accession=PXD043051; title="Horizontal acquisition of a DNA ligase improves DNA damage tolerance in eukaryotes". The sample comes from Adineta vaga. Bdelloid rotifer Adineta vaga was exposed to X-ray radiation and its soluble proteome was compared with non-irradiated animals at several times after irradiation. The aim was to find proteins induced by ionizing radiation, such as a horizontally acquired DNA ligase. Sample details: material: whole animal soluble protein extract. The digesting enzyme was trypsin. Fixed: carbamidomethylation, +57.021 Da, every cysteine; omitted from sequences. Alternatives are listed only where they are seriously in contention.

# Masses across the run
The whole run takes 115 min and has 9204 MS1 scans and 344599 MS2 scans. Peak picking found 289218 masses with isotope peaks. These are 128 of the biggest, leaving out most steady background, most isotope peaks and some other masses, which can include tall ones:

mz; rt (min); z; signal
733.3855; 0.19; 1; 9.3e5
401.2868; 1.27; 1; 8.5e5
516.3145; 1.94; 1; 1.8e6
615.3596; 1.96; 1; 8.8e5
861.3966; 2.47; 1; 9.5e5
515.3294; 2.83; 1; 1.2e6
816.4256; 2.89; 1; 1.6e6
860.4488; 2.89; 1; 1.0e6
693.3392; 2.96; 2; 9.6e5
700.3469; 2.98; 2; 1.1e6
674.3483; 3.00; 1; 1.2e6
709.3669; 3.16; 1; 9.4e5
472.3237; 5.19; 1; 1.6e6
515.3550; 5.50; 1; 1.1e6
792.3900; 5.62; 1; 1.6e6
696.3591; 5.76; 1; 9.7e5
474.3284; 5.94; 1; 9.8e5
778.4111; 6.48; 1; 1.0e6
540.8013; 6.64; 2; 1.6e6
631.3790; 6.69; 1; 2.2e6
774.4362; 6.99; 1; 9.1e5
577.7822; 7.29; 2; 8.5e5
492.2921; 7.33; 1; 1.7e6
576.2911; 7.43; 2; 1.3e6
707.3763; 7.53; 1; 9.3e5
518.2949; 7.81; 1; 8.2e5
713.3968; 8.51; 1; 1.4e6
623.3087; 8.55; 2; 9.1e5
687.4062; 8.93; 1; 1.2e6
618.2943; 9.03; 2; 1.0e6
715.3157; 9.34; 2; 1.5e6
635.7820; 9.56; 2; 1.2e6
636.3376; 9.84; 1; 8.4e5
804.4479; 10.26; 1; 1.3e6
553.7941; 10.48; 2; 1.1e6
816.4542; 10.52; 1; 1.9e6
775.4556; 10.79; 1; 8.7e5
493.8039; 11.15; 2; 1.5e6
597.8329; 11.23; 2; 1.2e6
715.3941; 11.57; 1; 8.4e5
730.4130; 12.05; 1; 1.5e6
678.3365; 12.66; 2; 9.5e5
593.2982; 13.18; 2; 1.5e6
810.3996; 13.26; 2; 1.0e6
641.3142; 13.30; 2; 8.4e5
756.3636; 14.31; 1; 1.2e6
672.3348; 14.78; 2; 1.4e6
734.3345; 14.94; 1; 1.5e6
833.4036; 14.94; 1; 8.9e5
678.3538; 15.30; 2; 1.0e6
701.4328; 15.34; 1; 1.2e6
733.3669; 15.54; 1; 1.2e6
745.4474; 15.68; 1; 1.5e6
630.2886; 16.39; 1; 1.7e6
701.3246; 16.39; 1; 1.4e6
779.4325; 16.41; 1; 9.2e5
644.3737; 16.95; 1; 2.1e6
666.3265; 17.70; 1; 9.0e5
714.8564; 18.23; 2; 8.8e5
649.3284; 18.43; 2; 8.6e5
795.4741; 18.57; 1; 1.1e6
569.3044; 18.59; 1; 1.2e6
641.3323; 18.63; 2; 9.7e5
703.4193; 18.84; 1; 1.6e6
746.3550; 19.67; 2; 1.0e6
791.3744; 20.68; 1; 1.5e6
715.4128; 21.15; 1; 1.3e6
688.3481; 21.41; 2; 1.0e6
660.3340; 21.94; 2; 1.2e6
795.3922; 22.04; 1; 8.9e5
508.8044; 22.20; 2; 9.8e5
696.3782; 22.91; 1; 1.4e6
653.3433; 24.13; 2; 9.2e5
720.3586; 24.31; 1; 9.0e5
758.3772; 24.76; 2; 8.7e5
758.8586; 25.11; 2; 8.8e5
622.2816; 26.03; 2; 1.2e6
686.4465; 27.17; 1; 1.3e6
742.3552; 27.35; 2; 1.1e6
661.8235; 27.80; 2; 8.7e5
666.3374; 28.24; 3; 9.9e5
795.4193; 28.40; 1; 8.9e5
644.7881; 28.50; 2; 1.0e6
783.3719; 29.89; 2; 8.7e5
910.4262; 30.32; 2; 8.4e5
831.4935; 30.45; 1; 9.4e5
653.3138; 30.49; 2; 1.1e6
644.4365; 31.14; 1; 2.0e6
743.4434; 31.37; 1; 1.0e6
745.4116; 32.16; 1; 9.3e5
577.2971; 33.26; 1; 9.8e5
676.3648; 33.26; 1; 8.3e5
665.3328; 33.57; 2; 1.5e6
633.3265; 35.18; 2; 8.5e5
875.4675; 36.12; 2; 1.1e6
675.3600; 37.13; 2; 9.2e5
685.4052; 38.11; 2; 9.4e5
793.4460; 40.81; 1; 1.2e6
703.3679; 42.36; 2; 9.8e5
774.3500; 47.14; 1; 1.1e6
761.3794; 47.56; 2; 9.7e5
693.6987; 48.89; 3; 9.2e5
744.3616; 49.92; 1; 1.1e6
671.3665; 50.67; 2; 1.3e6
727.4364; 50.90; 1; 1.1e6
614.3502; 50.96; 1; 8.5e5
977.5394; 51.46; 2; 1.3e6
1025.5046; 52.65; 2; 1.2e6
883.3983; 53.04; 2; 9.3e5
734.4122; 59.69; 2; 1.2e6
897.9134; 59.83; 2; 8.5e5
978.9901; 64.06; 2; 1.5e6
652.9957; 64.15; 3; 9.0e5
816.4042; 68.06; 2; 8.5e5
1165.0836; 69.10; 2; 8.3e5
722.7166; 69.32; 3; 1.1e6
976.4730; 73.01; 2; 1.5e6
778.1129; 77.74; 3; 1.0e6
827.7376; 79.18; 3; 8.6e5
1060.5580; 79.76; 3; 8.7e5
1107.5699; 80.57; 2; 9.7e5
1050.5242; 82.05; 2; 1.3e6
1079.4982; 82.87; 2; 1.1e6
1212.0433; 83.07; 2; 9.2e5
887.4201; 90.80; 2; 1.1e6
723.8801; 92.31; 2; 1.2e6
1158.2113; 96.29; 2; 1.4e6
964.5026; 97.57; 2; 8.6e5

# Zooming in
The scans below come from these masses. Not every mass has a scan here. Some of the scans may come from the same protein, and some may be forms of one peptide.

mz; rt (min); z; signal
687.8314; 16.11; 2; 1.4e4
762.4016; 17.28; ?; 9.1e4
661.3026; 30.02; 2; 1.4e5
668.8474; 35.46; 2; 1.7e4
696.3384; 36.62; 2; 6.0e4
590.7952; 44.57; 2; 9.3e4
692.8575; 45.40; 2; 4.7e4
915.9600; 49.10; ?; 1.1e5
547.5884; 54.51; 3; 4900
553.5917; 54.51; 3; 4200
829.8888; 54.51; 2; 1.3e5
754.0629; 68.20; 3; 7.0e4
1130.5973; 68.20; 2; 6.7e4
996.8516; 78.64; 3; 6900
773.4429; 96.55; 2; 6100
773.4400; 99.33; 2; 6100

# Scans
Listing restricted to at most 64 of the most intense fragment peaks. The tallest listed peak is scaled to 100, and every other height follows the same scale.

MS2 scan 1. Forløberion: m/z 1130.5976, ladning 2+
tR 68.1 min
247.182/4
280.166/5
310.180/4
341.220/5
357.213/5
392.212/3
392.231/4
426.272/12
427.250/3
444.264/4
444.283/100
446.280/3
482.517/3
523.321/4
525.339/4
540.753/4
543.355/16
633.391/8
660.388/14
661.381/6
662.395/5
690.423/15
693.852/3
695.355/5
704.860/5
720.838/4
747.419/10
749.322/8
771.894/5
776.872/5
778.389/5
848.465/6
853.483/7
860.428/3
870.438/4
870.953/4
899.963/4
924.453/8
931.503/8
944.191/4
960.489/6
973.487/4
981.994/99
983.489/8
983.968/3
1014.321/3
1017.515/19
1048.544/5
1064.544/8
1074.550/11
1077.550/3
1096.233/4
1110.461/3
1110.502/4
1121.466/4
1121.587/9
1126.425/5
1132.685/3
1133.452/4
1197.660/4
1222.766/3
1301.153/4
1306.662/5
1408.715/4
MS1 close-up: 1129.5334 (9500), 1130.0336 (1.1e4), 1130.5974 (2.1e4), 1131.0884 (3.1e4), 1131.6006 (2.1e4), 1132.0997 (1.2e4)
Fragment matches: 444.283 y(4), 543.355 y(5) +V, 690.423 y(6) +F, 853.483 y(7) +Y, 981.994 y(17)++, 1017.515 y(18)++ +A, 523.321 b(5), 660.388 b(6) +H, 747.419 b(7) +S, 848.465 b(8) +T, 1064.544 b(10) +TD, 1306.662 b(12) +LE, 426.272 y(4)-H2O, 427.250 y(4)-NH3, 525.339 y(5)-H2O, 860.428 y(15)-H2O++, 924.453 y(16)-H2O++, 973.487 y(17)-NH3++, 931.503 b(9)-H2O, 695.355 b(13)-H2O++, 899.963 b(16)-H2O++, 1048.544 b(19)-H2O++, 1121.587 precursor-H2O++
Possible peptides:
1) LLAPQHSTTDLETYFVPTVK (prob. 99%)
Protein: Protein HGH1 homolog (BJG266_LOCUS28653, A0A815UZP4, Adineta steineri)

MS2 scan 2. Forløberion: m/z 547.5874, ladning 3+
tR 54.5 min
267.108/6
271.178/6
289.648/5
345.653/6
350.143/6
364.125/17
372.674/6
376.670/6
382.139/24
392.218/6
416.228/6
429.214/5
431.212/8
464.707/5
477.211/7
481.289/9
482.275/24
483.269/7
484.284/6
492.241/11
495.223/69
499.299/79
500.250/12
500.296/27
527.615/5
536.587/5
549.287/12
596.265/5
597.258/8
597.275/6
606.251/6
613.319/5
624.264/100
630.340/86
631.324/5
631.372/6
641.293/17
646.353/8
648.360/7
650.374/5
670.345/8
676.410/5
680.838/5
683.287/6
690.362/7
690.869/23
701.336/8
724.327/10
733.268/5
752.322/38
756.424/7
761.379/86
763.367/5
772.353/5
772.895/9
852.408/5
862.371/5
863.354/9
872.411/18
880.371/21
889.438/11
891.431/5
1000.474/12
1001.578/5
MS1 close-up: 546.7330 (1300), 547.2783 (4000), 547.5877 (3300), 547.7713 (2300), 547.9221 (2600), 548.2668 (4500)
Fragment matches: 499.299 y(4), 630.340 y(5) +M, 761.379 y(6) +M, 889.438 y(7) +Q, 267.108 b(2) +HE, 382.139 b(3) +D, 495.223 b(4) +L, 624.264 b(5) +E, 752.322 b(6) +Q, 880.371 b(7) +Q, 271.178 y(2)-NH3, 481.289 y(4)-H2O, 482.275 y(4)-NH3, 613.319 y(5)-NH3, 872.411 y(7)-NH3, 1000.474 y(8)-NH3, 500.250 y(8)-H2O++, 364.125 b(3)-H2O, 477.211 b(4)-H2O, 606.251 b(5)-H2O, 862.371 b(7)-H2O, 863.354 b(7)-NH3, 596.265 a(5), 724.327 a(6)
Possible peptides:
1) HEDLEQQMMQT(-18.01)LR (prob. 85%)
Protein: Protein HGH1 homolog (BJG266_LOCUS28653, A0A815UZP4, Adineta steineri)

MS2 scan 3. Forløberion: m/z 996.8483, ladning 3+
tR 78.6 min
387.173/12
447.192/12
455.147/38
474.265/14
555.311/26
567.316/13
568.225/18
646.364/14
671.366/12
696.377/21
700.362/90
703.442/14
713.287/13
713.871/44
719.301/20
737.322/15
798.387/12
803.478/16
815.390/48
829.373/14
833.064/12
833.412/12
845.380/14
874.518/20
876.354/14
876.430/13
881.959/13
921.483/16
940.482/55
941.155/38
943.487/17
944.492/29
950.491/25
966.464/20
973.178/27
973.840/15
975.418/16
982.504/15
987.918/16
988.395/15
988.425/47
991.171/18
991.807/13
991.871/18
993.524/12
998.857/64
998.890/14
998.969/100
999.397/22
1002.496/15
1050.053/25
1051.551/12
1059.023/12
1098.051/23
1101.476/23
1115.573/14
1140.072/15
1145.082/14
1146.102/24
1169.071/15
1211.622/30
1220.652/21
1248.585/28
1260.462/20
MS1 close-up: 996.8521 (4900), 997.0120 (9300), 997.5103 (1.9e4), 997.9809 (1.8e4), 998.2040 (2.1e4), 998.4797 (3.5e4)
Fragment matches: 474.265 y(4), 700.362 y(6) +PE, 815.390 y(7) +D, 943.487 y(8) +K, 876.430 y(15)++, 982.504 y(17)++ +LV, 1211.622 y(21)++, 567.316 b(6), 1145.082 b(21)++, 1220.652 b(12)-NH3, 696.377 b(14)-H2O++, 991.171 precursor-NH3+++
Possible peptides:
1) AVGPEITKNDLVTAYCSLLKDPEAEVR (prob. 90%)
Protein: Protein HGH1 homolog (BJG266_LOCUS28653, A0A815UZP4, Adineta steineri)

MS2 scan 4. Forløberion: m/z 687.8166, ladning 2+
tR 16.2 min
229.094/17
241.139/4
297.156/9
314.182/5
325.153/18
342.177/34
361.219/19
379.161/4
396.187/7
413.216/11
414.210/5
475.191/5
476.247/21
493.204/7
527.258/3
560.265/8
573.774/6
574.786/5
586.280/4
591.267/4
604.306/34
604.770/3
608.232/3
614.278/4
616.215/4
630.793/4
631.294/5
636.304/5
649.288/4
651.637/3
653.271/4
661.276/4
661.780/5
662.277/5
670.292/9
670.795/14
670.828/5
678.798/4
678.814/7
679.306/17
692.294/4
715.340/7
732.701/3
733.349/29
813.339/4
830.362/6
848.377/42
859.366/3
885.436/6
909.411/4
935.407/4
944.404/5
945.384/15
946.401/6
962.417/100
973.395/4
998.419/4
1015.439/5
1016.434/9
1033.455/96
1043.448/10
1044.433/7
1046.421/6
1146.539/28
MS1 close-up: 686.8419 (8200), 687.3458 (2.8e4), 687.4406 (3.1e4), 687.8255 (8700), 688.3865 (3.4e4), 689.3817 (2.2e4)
Fragment matches: 361.219 y(3) +SVR, 476.247 y(4) +D, 604.306 y(5) +Q, 733.349 y(6) +E, 848.377 y(7) +D, 962.417 y(8) +N, 1033.455 y(9) +A, 1146.539 y(10) +L, 573.774 y(10)++, 630.793 y(11)++ +N, 229.094 b(2) +NN, 342.177 b(3) +L, 413.216 b(4) +A, 527.258 b(5) +N, 715.340 y(6)-H2O, 830.362 y(7)-H2O, 944.404 y(8)-H2O, 945.384 y(8)-NH3, 1015.439 y(9)-H2O, 1016.434 y(9)-NH3, 325.153 b(3)-NH3, 396.187 b(4)-NH3, 314.182 a(3), 678.814 precursor-H2O++, 679.306 precursor-NH3++, 631.294 y(11)++ iso1
Possible peptides:
1) NNLANDEQDSVR (prob. 99%)
Protein: Protein HGH1 homolog (BJG266_LOCUS28653, A0A815UZP4, Adineta steineri)

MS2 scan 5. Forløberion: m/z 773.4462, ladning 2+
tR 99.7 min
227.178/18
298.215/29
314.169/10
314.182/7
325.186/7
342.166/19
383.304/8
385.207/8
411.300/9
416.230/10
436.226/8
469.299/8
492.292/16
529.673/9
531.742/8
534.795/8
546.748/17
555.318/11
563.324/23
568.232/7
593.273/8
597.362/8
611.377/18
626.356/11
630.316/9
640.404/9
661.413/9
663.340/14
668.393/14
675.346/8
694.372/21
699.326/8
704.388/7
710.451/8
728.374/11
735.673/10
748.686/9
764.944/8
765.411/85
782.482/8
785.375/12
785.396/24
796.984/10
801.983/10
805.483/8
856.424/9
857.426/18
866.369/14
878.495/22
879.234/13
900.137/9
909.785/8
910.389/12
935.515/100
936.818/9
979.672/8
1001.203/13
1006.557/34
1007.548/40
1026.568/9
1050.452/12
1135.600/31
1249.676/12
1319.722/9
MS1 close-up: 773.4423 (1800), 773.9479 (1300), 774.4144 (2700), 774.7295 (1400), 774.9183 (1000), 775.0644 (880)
Fragment matches: 492.292 y(4), 563.324 y(5) +A, 694.372 y(6) +M, 765.411 y(7) +A, 878.495 y(8) +I, 935.515 y(9) +G, 1006.557 y(10) +A, 1135.600 y(11) +E, 1319.722 y(13) +AI, 227.178 b(2) +LL, 298.215 b(3) +A, 411.300 b(4) +I, 611.377 b(6) +EA, 668.393 b(7) +G, 383.304 a(4), 640.404 a(7), 764.944 precursor-NH3++, 314.169 AIE internal, 385.207 AIEA internal
Possible peptides:
1) LLAIEAGIAMAGLFR (prob. 99%)
Protein: Protein HGH1 homolog (BJG266_LOCUS28653, A0A815UZP4, Adineta steineri)

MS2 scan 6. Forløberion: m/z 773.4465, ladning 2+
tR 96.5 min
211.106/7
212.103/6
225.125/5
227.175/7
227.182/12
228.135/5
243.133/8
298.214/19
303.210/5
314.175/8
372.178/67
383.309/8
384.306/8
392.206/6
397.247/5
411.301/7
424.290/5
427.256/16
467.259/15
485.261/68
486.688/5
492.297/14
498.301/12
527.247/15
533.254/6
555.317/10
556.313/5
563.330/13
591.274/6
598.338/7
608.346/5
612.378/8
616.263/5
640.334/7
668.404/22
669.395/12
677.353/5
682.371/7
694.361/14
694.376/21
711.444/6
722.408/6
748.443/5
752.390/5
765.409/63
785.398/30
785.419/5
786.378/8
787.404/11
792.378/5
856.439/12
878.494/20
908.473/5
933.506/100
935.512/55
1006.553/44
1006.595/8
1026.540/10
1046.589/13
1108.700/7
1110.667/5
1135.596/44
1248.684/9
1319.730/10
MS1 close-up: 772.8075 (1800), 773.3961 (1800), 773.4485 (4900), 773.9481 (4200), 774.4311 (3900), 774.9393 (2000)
Same precursor as scan 5, but 3 min earlier. Recurring here: scan 5's y(5), y(6), y(7), y(8), y(9), y(10), y(11) and y(13).
Fragment matches: 492.297 y(4), 563.330 y(5) +A, 694.376 y(6) +M, 765.409 y(7) +A, 878.494 y(8) +I, 935.512 y(9) +G, 1006.553 y(10) +A, 1135.596 y(11) +E, 1248.684 y(12) +I, 1319.730 y(13) +A, 227.175 b(2) +LL, 298.214 b(3) +A, 411.301 b(4) +I, 668.404 b(7) +EAG, 677.353 y(6)-NH3, 314.175 AIE internal, 427.256 LAIE internal
Possible peptides:
1) LLAIEAGIAMAGLFR (prob. 99%)
Protein: Protein HGH1 homolog (BJG266_LOCUS28653, A0A815UZP4, Adineta steineri)

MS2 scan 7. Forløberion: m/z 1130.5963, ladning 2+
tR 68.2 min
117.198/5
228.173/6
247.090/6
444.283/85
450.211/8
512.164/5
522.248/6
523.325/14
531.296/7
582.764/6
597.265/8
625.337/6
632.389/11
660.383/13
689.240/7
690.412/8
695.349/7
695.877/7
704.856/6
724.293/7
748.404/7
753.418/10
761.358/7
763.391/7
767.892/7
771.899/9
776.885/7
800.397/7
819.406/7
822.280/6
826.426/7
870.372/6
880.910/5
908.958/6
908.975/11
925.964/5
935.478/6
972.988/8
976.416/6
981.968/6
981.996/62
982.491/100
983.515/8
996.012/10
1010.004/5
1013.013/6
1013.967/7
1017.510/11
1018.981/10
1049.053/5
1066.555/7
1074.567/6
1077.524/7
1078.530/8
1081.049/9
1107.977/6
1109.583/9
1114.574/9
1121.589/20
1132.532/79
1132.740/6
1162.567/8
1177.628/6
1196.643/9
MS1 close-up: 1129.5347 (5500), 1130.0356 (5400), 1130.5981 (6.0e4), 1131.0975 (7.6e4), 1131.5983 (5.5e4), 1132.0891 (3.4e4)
Same precursor as scan 1 and at about the same time. The peaks in common include that scan's b(5), b(6), y(4), y(6), y(17)++ and y(18)++.
Fragment matches: 444.283 y(4), 690.412 y(6) +FV, 1196.643 y(10), 981.996 y(17)++, 1017.510 y(18)++ +A, 523.325 b(5), 660.383 b(6) +H, 1177.628 b(11), 908.958 b(16)++, 228.173 y(2)-H2O, 1066.555 y(9)-NH3, 972.988 y(17)-H2O++, 695.349 b(13)-H2O++, 776.885 b(14)-H2O++, 632.389 a(6), 1121.589 precursor-H2O++, 450.211 PQHS internal, 982.491 y(17)++ iso1
Possible peptides:
1) LLAPQHSTTDLETYFVPTVK (prob. 90%)
Protein: Protein HGH1 homolog (BJG266_LOCUS28653, A0A815UZP4, Adineta steineri)

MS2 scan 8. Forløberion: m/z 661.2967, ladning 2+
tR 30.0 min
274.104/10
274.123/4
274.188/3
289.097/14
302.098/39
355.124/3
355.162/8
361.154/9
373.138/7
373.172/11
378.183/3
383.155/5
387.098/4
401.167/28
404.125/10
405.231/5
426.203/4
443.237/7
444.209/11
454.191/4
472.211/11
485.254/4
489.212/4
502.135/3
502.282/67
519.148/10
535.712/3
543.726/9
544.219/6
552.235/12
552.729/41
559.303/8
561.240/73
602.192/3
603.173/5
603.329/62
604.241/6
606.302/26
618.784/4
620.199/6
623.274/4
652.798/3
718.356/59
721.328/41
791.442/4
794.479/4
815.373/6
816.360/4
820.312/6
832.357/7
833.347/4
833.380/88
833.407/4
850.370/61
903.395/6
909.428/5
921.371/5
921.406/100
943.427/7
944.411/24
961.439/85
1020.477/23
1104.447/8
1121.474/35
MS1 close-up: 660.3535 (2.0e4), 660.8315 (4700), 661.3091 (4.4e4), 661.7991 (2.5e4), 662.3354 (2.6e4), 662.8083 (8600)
Fragment matches: 274.188 y(2) +VR, 405.231 y(3) +M, 502.282 y(4) +P, 603.329 y(5) +T, 718.356 y(6) +D, 833.380 y(7) +D, 961.439 y(8) +Q, 1121.474 y(9) +C, 561.240 y(9)++, 361.154 b(3) +SLC, 489.212 b(4) +Q, 604.241 b(5) +D, 820.312 b(7) +DT, 485.254 y(4)-NH3, 815.373 y(7)-H2O, 816.360 y(7)-NH3, 943.427 y(8)-H2O, 944.411 y(8)-NH3, 1104.447 y(9)-NH3, 552.235 y(9)-H2O++, 552.729 y(9)-NH3++, 274.123 LC internal, 289.097 CQ internal, 404.125 CQD internal, 519.148 CQDD internal
Possible peptides:
1) SLCQDDTPMVR (prob. 99%)
Protein: Protein HGH1 homolog (BJG266_LOCUS28653, A0A815UZP4, Adineta steineri)

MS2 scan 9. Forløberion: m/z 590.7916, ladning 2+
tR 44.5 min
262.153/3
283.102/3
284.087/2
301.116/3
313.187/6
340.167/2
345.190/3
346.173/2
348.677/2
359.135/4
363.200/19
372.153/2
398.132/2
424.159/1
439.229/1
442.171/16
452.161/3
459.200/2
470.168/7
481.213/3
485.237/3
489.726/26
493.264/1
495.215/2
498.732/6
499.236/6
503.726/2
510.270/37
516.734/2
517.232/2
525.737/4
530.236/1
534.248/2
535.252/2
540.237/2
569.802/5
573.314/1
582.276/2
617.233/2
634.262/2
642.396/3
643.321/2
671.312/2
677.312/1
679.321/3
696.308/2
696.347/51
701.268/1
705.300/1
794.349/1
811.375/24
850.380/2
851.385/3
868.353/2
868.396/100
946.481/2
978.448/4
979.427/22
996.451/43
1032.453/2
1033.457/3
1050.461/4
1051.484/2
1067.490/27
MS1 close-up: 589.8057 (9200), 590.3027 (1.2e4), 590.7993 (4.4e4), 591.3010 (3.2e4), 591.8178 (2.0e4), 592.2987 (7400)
Fragment matches: 262.153 y(2) +SR, 363.200 y(3) +T, 510.270 y(4) +F, 696.347 y(5) +W, 348.677 y(5)++, 811.375 y(6) +D, 868.396 y(7) +G, 996.451 y(8) +Q, 498.732 y(8)++, 1067.490 y(9) +A, 534.248 y(9)++, 313.187 b(3) +LAQ, 485.237 b(5) +GD, 671.312 b(6) +W, 345.190 y(3)-H2O, 346.173 y(3)-NH3, 679.321 y(5)-NH3, 340.167 y(5)-NH3++, 794.349 y(6)-NH3, 850.380 y(7)-H2O, 978.448 y(8)-H2O, 979.427 y(8)-NH3, 489.726 y(8)-H2O++, 1050.461 y(9)-NH3, 525.737 y(9)-NH3++, 643.321 a(6), 582.276 precursor-NH3++, 301.116 QGD internal, 359.135 GDW internal, 372.153 AQGD internal, 499.236 y(8)++ iso1
Possible peptides:
1) LAQGDWFTSR (prob. 99%)
Protein: Protein HGH1 homolog (BJG266_LOCUS28653, A0A815UZP4, Adineta steineri)

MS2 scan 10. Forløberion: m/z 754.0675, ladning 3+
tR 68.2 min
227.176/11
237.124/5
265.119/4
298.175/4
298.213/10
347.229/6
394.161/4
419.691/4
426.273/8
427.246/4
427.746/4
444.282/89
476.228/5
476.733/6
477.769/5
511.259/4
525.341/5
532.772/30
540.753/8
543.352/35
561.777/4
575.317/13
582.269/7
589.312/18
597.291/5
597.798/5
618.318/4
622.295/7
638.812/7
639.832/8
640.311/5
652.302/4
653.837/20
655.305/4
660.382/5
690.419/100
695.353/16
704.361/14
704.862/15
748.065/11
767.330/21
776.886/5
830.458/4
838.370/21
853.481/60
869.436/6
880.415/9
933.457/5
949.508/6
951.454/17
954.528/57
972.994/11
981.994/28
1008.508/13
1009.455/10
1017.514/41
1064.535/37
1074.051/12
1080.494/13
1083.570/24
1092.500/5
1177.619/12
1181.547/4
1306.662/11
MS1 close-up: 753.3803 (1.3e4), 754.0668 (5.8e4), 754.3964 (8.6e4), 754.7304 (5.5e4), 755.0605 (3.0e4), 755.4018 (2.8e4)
Same neutral mass as scan 1, at another charge and at about the same time. Shared peaks include scan 1's b(10), b(12), y(4), y(5), y(6), y(7), y(17)++ and y(18)++.
Fragment matches: 347.229 y(3) +TVK, 444.282 y(4) +P, 543.352 y(5) +V, 690.419 y(6) +F, 853.481 y(7) +Y, 427.246 y(7)++, 954.528 y(8) +T, 477.769 y(8)++, 1083.570 y(9) +E, 869.436 y(15)++, 933.457 y(16)++ +Q, 981.994 y(17)++ +P, 1017.514 y(18)++ +A, 1074.051 y(19)++ +L, 227.176 b(2) +LL, 298.213 b(3) +A, 660.382 b(6) +PQH, 949.508 b(9) +STT, 1064.535 b(10) +D, 532.772 b(10)++, 1177.619 b(11) +L, 589.312 b(11)++, 1306.662 b(12) +E, 653.837 b(12)++, 704.361 b(13)++ +T, 426.273 y(4)-H2O, 525.341 y(5)-H2O, 972.994 y(17)-H2O++, 1008.508 y(18)-H2O++, 830.458 b(8)-H2O, 695.353 b(13)-H2O++, 776.886 b(14)-H2O++, 748.065 precursor-H2O+++, 237.124 TY-CO internal, 265.119 TY internal, 298.175 VPT internal, 394.161 ETY internal, 511.259 TYFV internal, 652.302 PQHSTT internal, 704.862 b(13)++ iso1
Possible peptides:
1) LLAPQHSTTDLETYFVPTVK (prob. 99%)
Protein: Protein HGH1 homolog (BJG266_LOCUS28653, A0A815UZP4, Adineta steineri)

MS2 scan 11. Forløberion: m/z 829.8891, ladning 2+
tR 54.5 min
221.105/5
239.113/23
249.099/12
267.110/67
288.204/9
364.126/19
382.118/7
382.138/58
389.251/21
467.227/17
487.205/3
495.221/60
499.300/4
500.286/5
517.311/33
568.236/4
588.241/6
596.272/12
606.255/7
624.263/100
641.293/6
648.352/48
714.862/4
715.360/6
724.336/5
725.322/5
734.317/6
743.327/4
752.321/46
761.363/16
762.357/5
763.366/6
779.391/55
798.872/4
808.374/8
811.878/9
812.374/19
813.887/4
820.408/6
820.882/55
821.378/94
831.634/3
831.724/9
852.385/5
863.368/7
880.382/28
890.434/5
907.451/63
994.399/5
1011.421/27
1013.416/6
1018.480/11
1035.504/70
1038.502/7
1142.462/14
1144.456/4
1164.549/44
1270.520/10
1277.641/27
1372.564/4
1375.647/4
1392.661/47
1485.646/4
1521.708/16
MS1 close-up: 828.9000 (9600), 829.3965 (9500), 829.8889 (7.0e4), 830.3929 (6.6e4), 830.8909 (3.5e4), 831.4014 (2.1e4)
Relative to scan 2, this peptide measures about 18.02 Da heavier. Shared peaks include that scan's b(2), b(3), b(4), b(5), b(6) and b(7). Moved by the same mass: scan 2's y(4) to 517.311, y(5) to 648.352, y(6) to 779.391, y(7) to 907.451.
Fragment matches: 288.204 y(2) +LR, 389.251 y(3) +T, 517.311 y(4) +Q, 648.352 y(5) +M, 779.391 y(6) +M, 907.451 y(7) +Q, 1035.504 y(8) +Q, 1164.549 y(9) +E, 1277.641 y(10) +L, 1392.661 y(11) +D, 1521.708 y(12) +E, 761.363 y(12)++, 267.110 b(2) +HE, 382.138 b(3) +D, 495.221 b(4) +L, 624.263 b(5) +E, 752.321 b(6) +Q, 880.382 b(7) +Q, 1011.421 b(8) +M, 1142.462 b(9) +M, 1270.520 b(10) +Q, 499.300 y(4)-H2O, 500.286 y(4)-NH3, 1018.480 y(8)-NH3, 1375.647 y(11)-NH3, 249.099 b(2)-H2O, 364.126 b(3)-H2O, 606.255 b(5)-H2O, 734.317 b(6)-H2O, 994.399 b(8)-NH3, 239.113 a(2), 467.227 a(4), 596.272 a(5), 852.385 a(7), 820.882 precursor-H2O++, 821.378 precursor-NH3++, 487.205 EDLE internal
Possible peptides:
1) HEDLEQQMMQTLR (prob. 99%)
Protein: Protein HGH1 homolog (BJG266_LOCUS28653, A0A815UZP4, Adineta steineri)

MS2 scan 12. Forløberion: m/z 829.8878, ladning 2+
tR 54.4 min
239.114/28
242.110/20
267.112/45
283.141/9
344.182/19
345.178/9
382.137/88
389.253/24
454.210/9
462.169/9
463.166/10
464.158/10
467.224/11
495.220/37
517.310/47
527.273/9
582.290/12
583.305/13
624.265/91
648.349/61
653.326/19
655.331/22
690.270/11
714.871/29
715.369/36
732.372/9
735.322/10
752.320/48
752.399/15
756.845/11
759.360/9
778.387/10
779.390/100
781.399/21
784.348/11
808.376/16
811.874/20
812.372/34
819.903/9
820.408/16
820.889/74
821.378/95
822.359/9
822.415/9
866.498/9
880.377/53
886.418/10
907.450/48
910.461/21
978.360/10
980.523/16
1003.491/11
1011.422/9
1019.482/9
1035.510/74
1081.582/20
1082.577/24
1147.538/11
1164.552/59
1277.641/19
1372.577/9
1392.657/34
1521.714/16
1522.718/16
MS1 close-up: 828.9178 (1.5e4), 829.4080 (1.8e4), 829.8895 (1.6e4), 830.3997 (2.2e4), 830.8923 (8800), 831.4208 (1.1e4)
The same precursor as scan 11 and at about the same time. The peaks in common include scan 11's y(5), y(6), y(7), y(8), y(9), y(10), y(11) and y(12).
Fragment matches: 389.253 y(3) +TLR, 517.310 y(4) +Q, 648.349 y(5) +M, 779.390 y(6) +M, 907.450 y(7) +Q, 1035.510 y(8) +Q, 1164.552 y(9) +E, 1277.641 y(10) +L, 1392.657 y(11) +D, 1521.714 y(12) +E, 267.112 b(2) +HE, 382.137 b(3) +D, 495.220 b(4) +L, 624.265 b(5) +E, 752.320 b(6) +Q, 880.377 b(7) +Q, 1011.422 b(8) +M, 1147.538 y(9)-NH3, 239.114 a(2), 467.224 a(4), 820.889 precursor-H2O++, 821.378 precursor-NH3++, 1522.718 y(12) iso1
Possible peptides:
1) HEDLEQQMMQTLR (prob. 99%)
Protein: Protein HGH1 homolog (BJG266_LOCUS28653, A0A815UZP4, Adineta steineri)

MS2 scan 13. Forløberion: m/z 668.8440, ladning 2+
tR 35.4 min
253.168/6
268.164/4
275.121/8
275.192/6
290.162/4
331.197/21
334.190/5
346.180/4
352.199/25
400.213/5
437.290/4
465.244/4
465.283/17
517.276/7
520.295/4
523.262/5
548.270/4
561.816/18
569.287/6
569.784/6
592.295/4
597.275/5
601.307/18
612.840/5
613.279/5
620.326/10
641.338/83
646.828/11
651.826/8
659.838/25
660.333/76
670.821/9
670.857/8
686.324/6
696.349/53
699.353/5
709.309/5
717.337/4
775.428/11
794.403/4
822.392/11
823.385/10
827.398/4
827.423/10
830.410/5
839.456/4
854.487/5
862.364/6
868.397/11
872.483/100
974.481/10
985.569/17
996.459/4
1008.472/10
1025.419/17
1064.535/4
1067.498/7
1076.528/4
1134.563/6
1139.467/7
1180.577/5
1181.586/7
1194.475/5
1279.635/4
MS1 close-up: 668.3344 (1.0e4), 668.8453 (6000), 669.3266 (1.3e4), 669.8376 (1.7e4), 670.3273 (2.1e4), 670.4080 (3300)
Against scan 9, the neutral mass is about 156.10 Da heavier. Recurring here: that scan's y(5), y(7), y(8) and y(9). Shifted by that mass: that scan's b(5) to 641.338 (b(6) here), b(6) to 827.423 (b(7) here).
Fragment matches: 696.349 y(5), 868.397 y(7) +GD, 996.459 y(8) +Q, 1067.498 y(9) +A, 1180.577 y(10) +L, 641.338 b(6), 827.423 b(7) +W, 974.481 b(8) +F, 253.168 b(2)-NH3, 659.838 precursor-H2O++, 660.333 precursor-NH3++
Possible peptides:
1) RLAQGDWFTSR (prob. 99%)
Protein: Protein HGH1 homolog (BJG266_LOCUS28653, A0A815UZP4, Adineta steineri)

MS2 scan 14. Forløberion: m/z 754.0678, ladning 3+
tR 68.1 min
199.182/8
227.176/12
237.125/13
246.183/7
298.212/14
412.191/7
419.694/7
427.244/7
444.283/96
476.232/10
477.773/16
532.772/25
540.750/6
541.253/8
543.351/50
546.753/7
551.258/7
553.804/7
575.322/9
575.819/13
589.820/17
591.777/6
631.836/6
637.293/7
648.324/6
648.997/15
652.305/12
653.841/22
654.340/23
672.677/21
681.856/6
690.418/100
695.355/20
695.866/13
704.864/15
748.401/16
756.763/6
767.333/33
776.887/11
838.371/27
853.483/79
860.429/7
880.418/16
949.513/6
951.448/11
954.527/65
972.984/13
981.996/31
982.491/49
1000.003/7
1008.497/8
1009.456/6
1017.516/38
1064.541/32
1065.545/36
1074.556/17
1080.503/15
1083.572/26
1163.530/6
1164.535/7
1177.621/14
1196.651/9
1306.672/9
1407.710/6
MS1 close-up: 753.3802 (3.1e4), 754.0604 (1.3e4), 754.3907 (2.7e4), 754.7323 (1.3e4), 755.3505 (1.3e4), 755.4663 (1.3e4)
The same precursor as scan 10 and at about the same time. Recurring here: that scan's y(6), y(7), y(7)++, y(8), y(8)++, y(9), y(17)++ and y(18)++.
Fragment matches: 246.183 y(2) +VK, 444.283 y(4) +PT, 543.351 y(5) +V, 690.418 y(6) +F, 853.483 y(7) +Y, 427.244 y(7)++, 954.527 y(8) +T, 477.773 y(8)++, 1083.572 y(9) +E, 1196.651 y(10) +L, 981.996 y(17)++, 1017.516 y(18)++ +A, 227.176 b(2) +LL, 298.212 b(3) +A, 949.513 b(9), 1064.541 b(10) +D, 532.772 b(10)++, 1177.621 b(11) +L, 1306.672 b(12) +E, 653.841 b(12)++, 1407.710 b(13) +T, 1065.545 y(9)-H2O, 589.820 y(10)-H2O++, 860.429 y(15)-H2O++, 972.984 y(17)-H2O++, 1008.497 y(18)-H2O++, 695.355 b(13)-H2O++, 776.887 b(14)-H2O++, 199.182 a(2), 748.401 precursor-NH3+++, 551.258 PQHST internal, 652.305 PQHSTT internal, 654.340 b(12)++ iso1, 982.491 y(17)++ iso1
Possible peptides:
1) LLAPQHSTTDLETYFVPTVK (prob. 99%)
Protein: Protein HGH1 homolog (BJG266_LOCUS28653, A0A815UZP4, Adineta steineri)

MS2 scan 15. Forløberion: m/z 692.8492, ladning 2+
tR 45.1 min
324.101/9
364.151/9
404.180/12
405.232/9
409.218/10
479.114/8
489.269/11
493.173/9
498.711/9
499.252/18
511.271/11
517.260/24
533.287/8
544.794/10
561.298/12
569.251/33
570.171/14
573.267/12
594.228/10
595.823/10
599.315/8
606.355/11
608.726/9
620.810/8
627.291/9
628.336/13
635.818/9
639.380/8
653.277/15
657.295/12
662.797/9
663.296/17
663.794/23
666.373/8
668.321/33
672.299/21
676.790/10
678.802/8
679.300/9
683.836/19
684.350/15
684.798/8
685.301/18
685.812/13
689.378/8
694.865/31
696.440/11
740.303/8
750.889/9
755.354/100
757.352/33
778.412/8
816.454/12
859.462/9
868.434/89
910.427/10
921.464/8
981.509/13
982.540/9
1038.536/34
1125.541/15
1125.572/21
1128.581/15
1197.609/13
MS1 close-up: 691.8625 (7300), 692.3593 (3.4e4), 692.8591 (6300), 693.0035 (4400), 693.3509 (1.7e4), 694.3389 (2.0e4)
Fragment matches: 409.218 y(3) +YAR, 569.251 y(4) +C, 668.321 y(5) +V, 755.354 y(6) +S, 868.434 y(7) +I, 981.509 y(8) +L, 1038.536 y(9) +G, 1125.572 y(10) +S, 404.180 b(5), 517.260 b(6) +L, 816.454 b(9) +ISV, 511.271 y(9)-NH3++, 499.252 b(6)-H2O, 489.269 a(6), 683.836 precursor-H2O++, 324.101 CY internal
Possible peptides:
1) TSASGLISVCYAR (prob. 99%)
Protein: Protein HGH1 homolog (BJG266_LOCUS28653, A0A815UZP4, Adineta steineri)

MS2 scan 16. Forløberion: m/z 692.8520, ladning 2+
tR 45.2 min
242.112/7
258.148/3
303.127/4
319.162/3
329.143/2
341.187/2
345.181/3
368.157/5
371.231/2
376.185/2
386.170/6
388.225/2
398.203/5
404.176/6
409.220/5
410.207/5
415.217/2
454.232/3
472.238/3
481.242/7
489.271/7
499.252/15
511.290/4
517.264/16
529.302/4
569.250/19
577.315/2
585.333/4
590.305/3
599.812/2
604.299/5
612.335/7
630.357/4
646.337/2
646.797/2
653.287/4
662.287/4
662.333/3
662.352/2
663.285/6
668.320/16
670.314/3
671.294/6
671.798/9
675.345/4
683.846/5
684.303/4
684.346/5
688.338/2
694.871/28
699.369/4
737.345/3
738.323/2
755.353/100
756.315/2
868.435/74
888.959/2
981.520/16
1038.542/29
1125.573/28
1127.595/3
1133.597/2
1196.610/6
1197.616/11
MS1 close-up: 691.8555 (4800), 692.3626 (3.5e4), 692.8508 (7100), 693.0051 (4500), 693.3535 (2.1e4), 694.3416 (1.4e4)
Same precursor as scan 15 and at about the same time. The peaks in common include scan 15's y(3), y(4), y(5), y(6), y(7), y(8), y(9) and y(10).
Fragment matches: 409.220 y(3) +YAR, 569.250 y(4) +C, 668.320 y(5) +V, 755.353 y(6) +S, 868.435 y(7) +I, 981.520 y(8) +L, 1038.542 y(9) +G, 1125.573 y(10) +S, 1196.610 y(11) +A, 404.176 b(5), 517.264 b(6) +L, 737.345 y(6)-H2O, 738.323 y(6)-NH3, 242.112 b(3)-H2O, 329.143 b(4)-H2O, 386.170 b(5)-H2O, 499.252 b(6)-H2O, 612.335 b(7)-H2O, 699.369 b(8)-H2O, 376.185 a(5), 489.271 a(6), 683.846 precursor-H2O++, 258.148 SGL internal, 371.231 SGLI internal, 684.346 precursor-H2O++ iso1
Possible peptides:
1) TSASGLISVCYAR (prob. 99%)
Protein: Protein HGH1 homolog (BJG266_LOCUS28653, A0A815UZP4, Adineta steineri)

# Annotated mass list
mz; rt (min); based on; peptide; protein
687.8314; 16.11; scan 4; NNLANDEQDSVR; Protein HGH1 homolog (A0A815UZP4)
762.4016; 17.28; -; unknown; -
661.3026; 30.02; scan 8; SLCQDDTPMVR; Protein HGH1 homolog (A0A815UZP4)
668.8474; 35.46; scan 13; RLAQGDWFTSR; Protein HGH1 homolog (A0A815UZP4)
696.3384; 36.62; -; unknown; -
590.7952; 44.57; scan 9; LAQGDWFTSR; Protein HGH1 homolog (A0A815UZP4)
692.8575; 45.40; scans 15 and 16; TSASGLISVCYAR; Protein HGH1 homolog (A0A815UZP4)
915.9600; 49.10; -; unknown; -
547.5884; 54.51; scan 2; HEDLEQQMMQT(-18.01)LR; Protein HGH1 homolog (A0A815UZP4)
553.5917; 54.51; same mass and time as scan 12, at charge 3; HEDLEQQMMQTLR; Protein HGH1 homolog (A0A815UZP4)
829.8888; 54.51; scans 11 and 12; HEDLEQQMMQTLR; Protein HGH1 homolog (A0A815UZP4)
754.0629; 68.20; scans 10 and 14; LLAPQHSTTDLETYFVPTVK; Protein HGH1 homolog (A0A815UZP4)
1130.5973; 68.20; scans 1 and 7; LLAPQHSTTDLETYFVPTVK; Protein HGH1 homolog (A0A815UZP4)
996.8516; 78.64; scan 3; AVGPEITKNDLVTAYCSLLKDPEAEVR; Protein HGH1 homolog (A0A815UZP4)
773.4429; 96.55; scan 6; LLAIEAGIAMAGLFR; Protein HGH1 homolog (A0A815UZP4)
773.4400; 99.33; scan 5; LLAIEAGIAMAGLFR; Protein HGH1 homolog (A0A815UZP4)

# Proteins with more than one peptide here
- Scans 1, 2, 3, 4, 5, 6, 7, 8, 9, 10, 11, 12, 13, 14, 15 and 16: 9 peptides of Protein HGH1 homolog (BJG266_LOCUS28653, A0A815UZP4, Adineta steineri). These scans cover residues 116-159, 174-184, 212-251 and 275-301 of its 991 residues.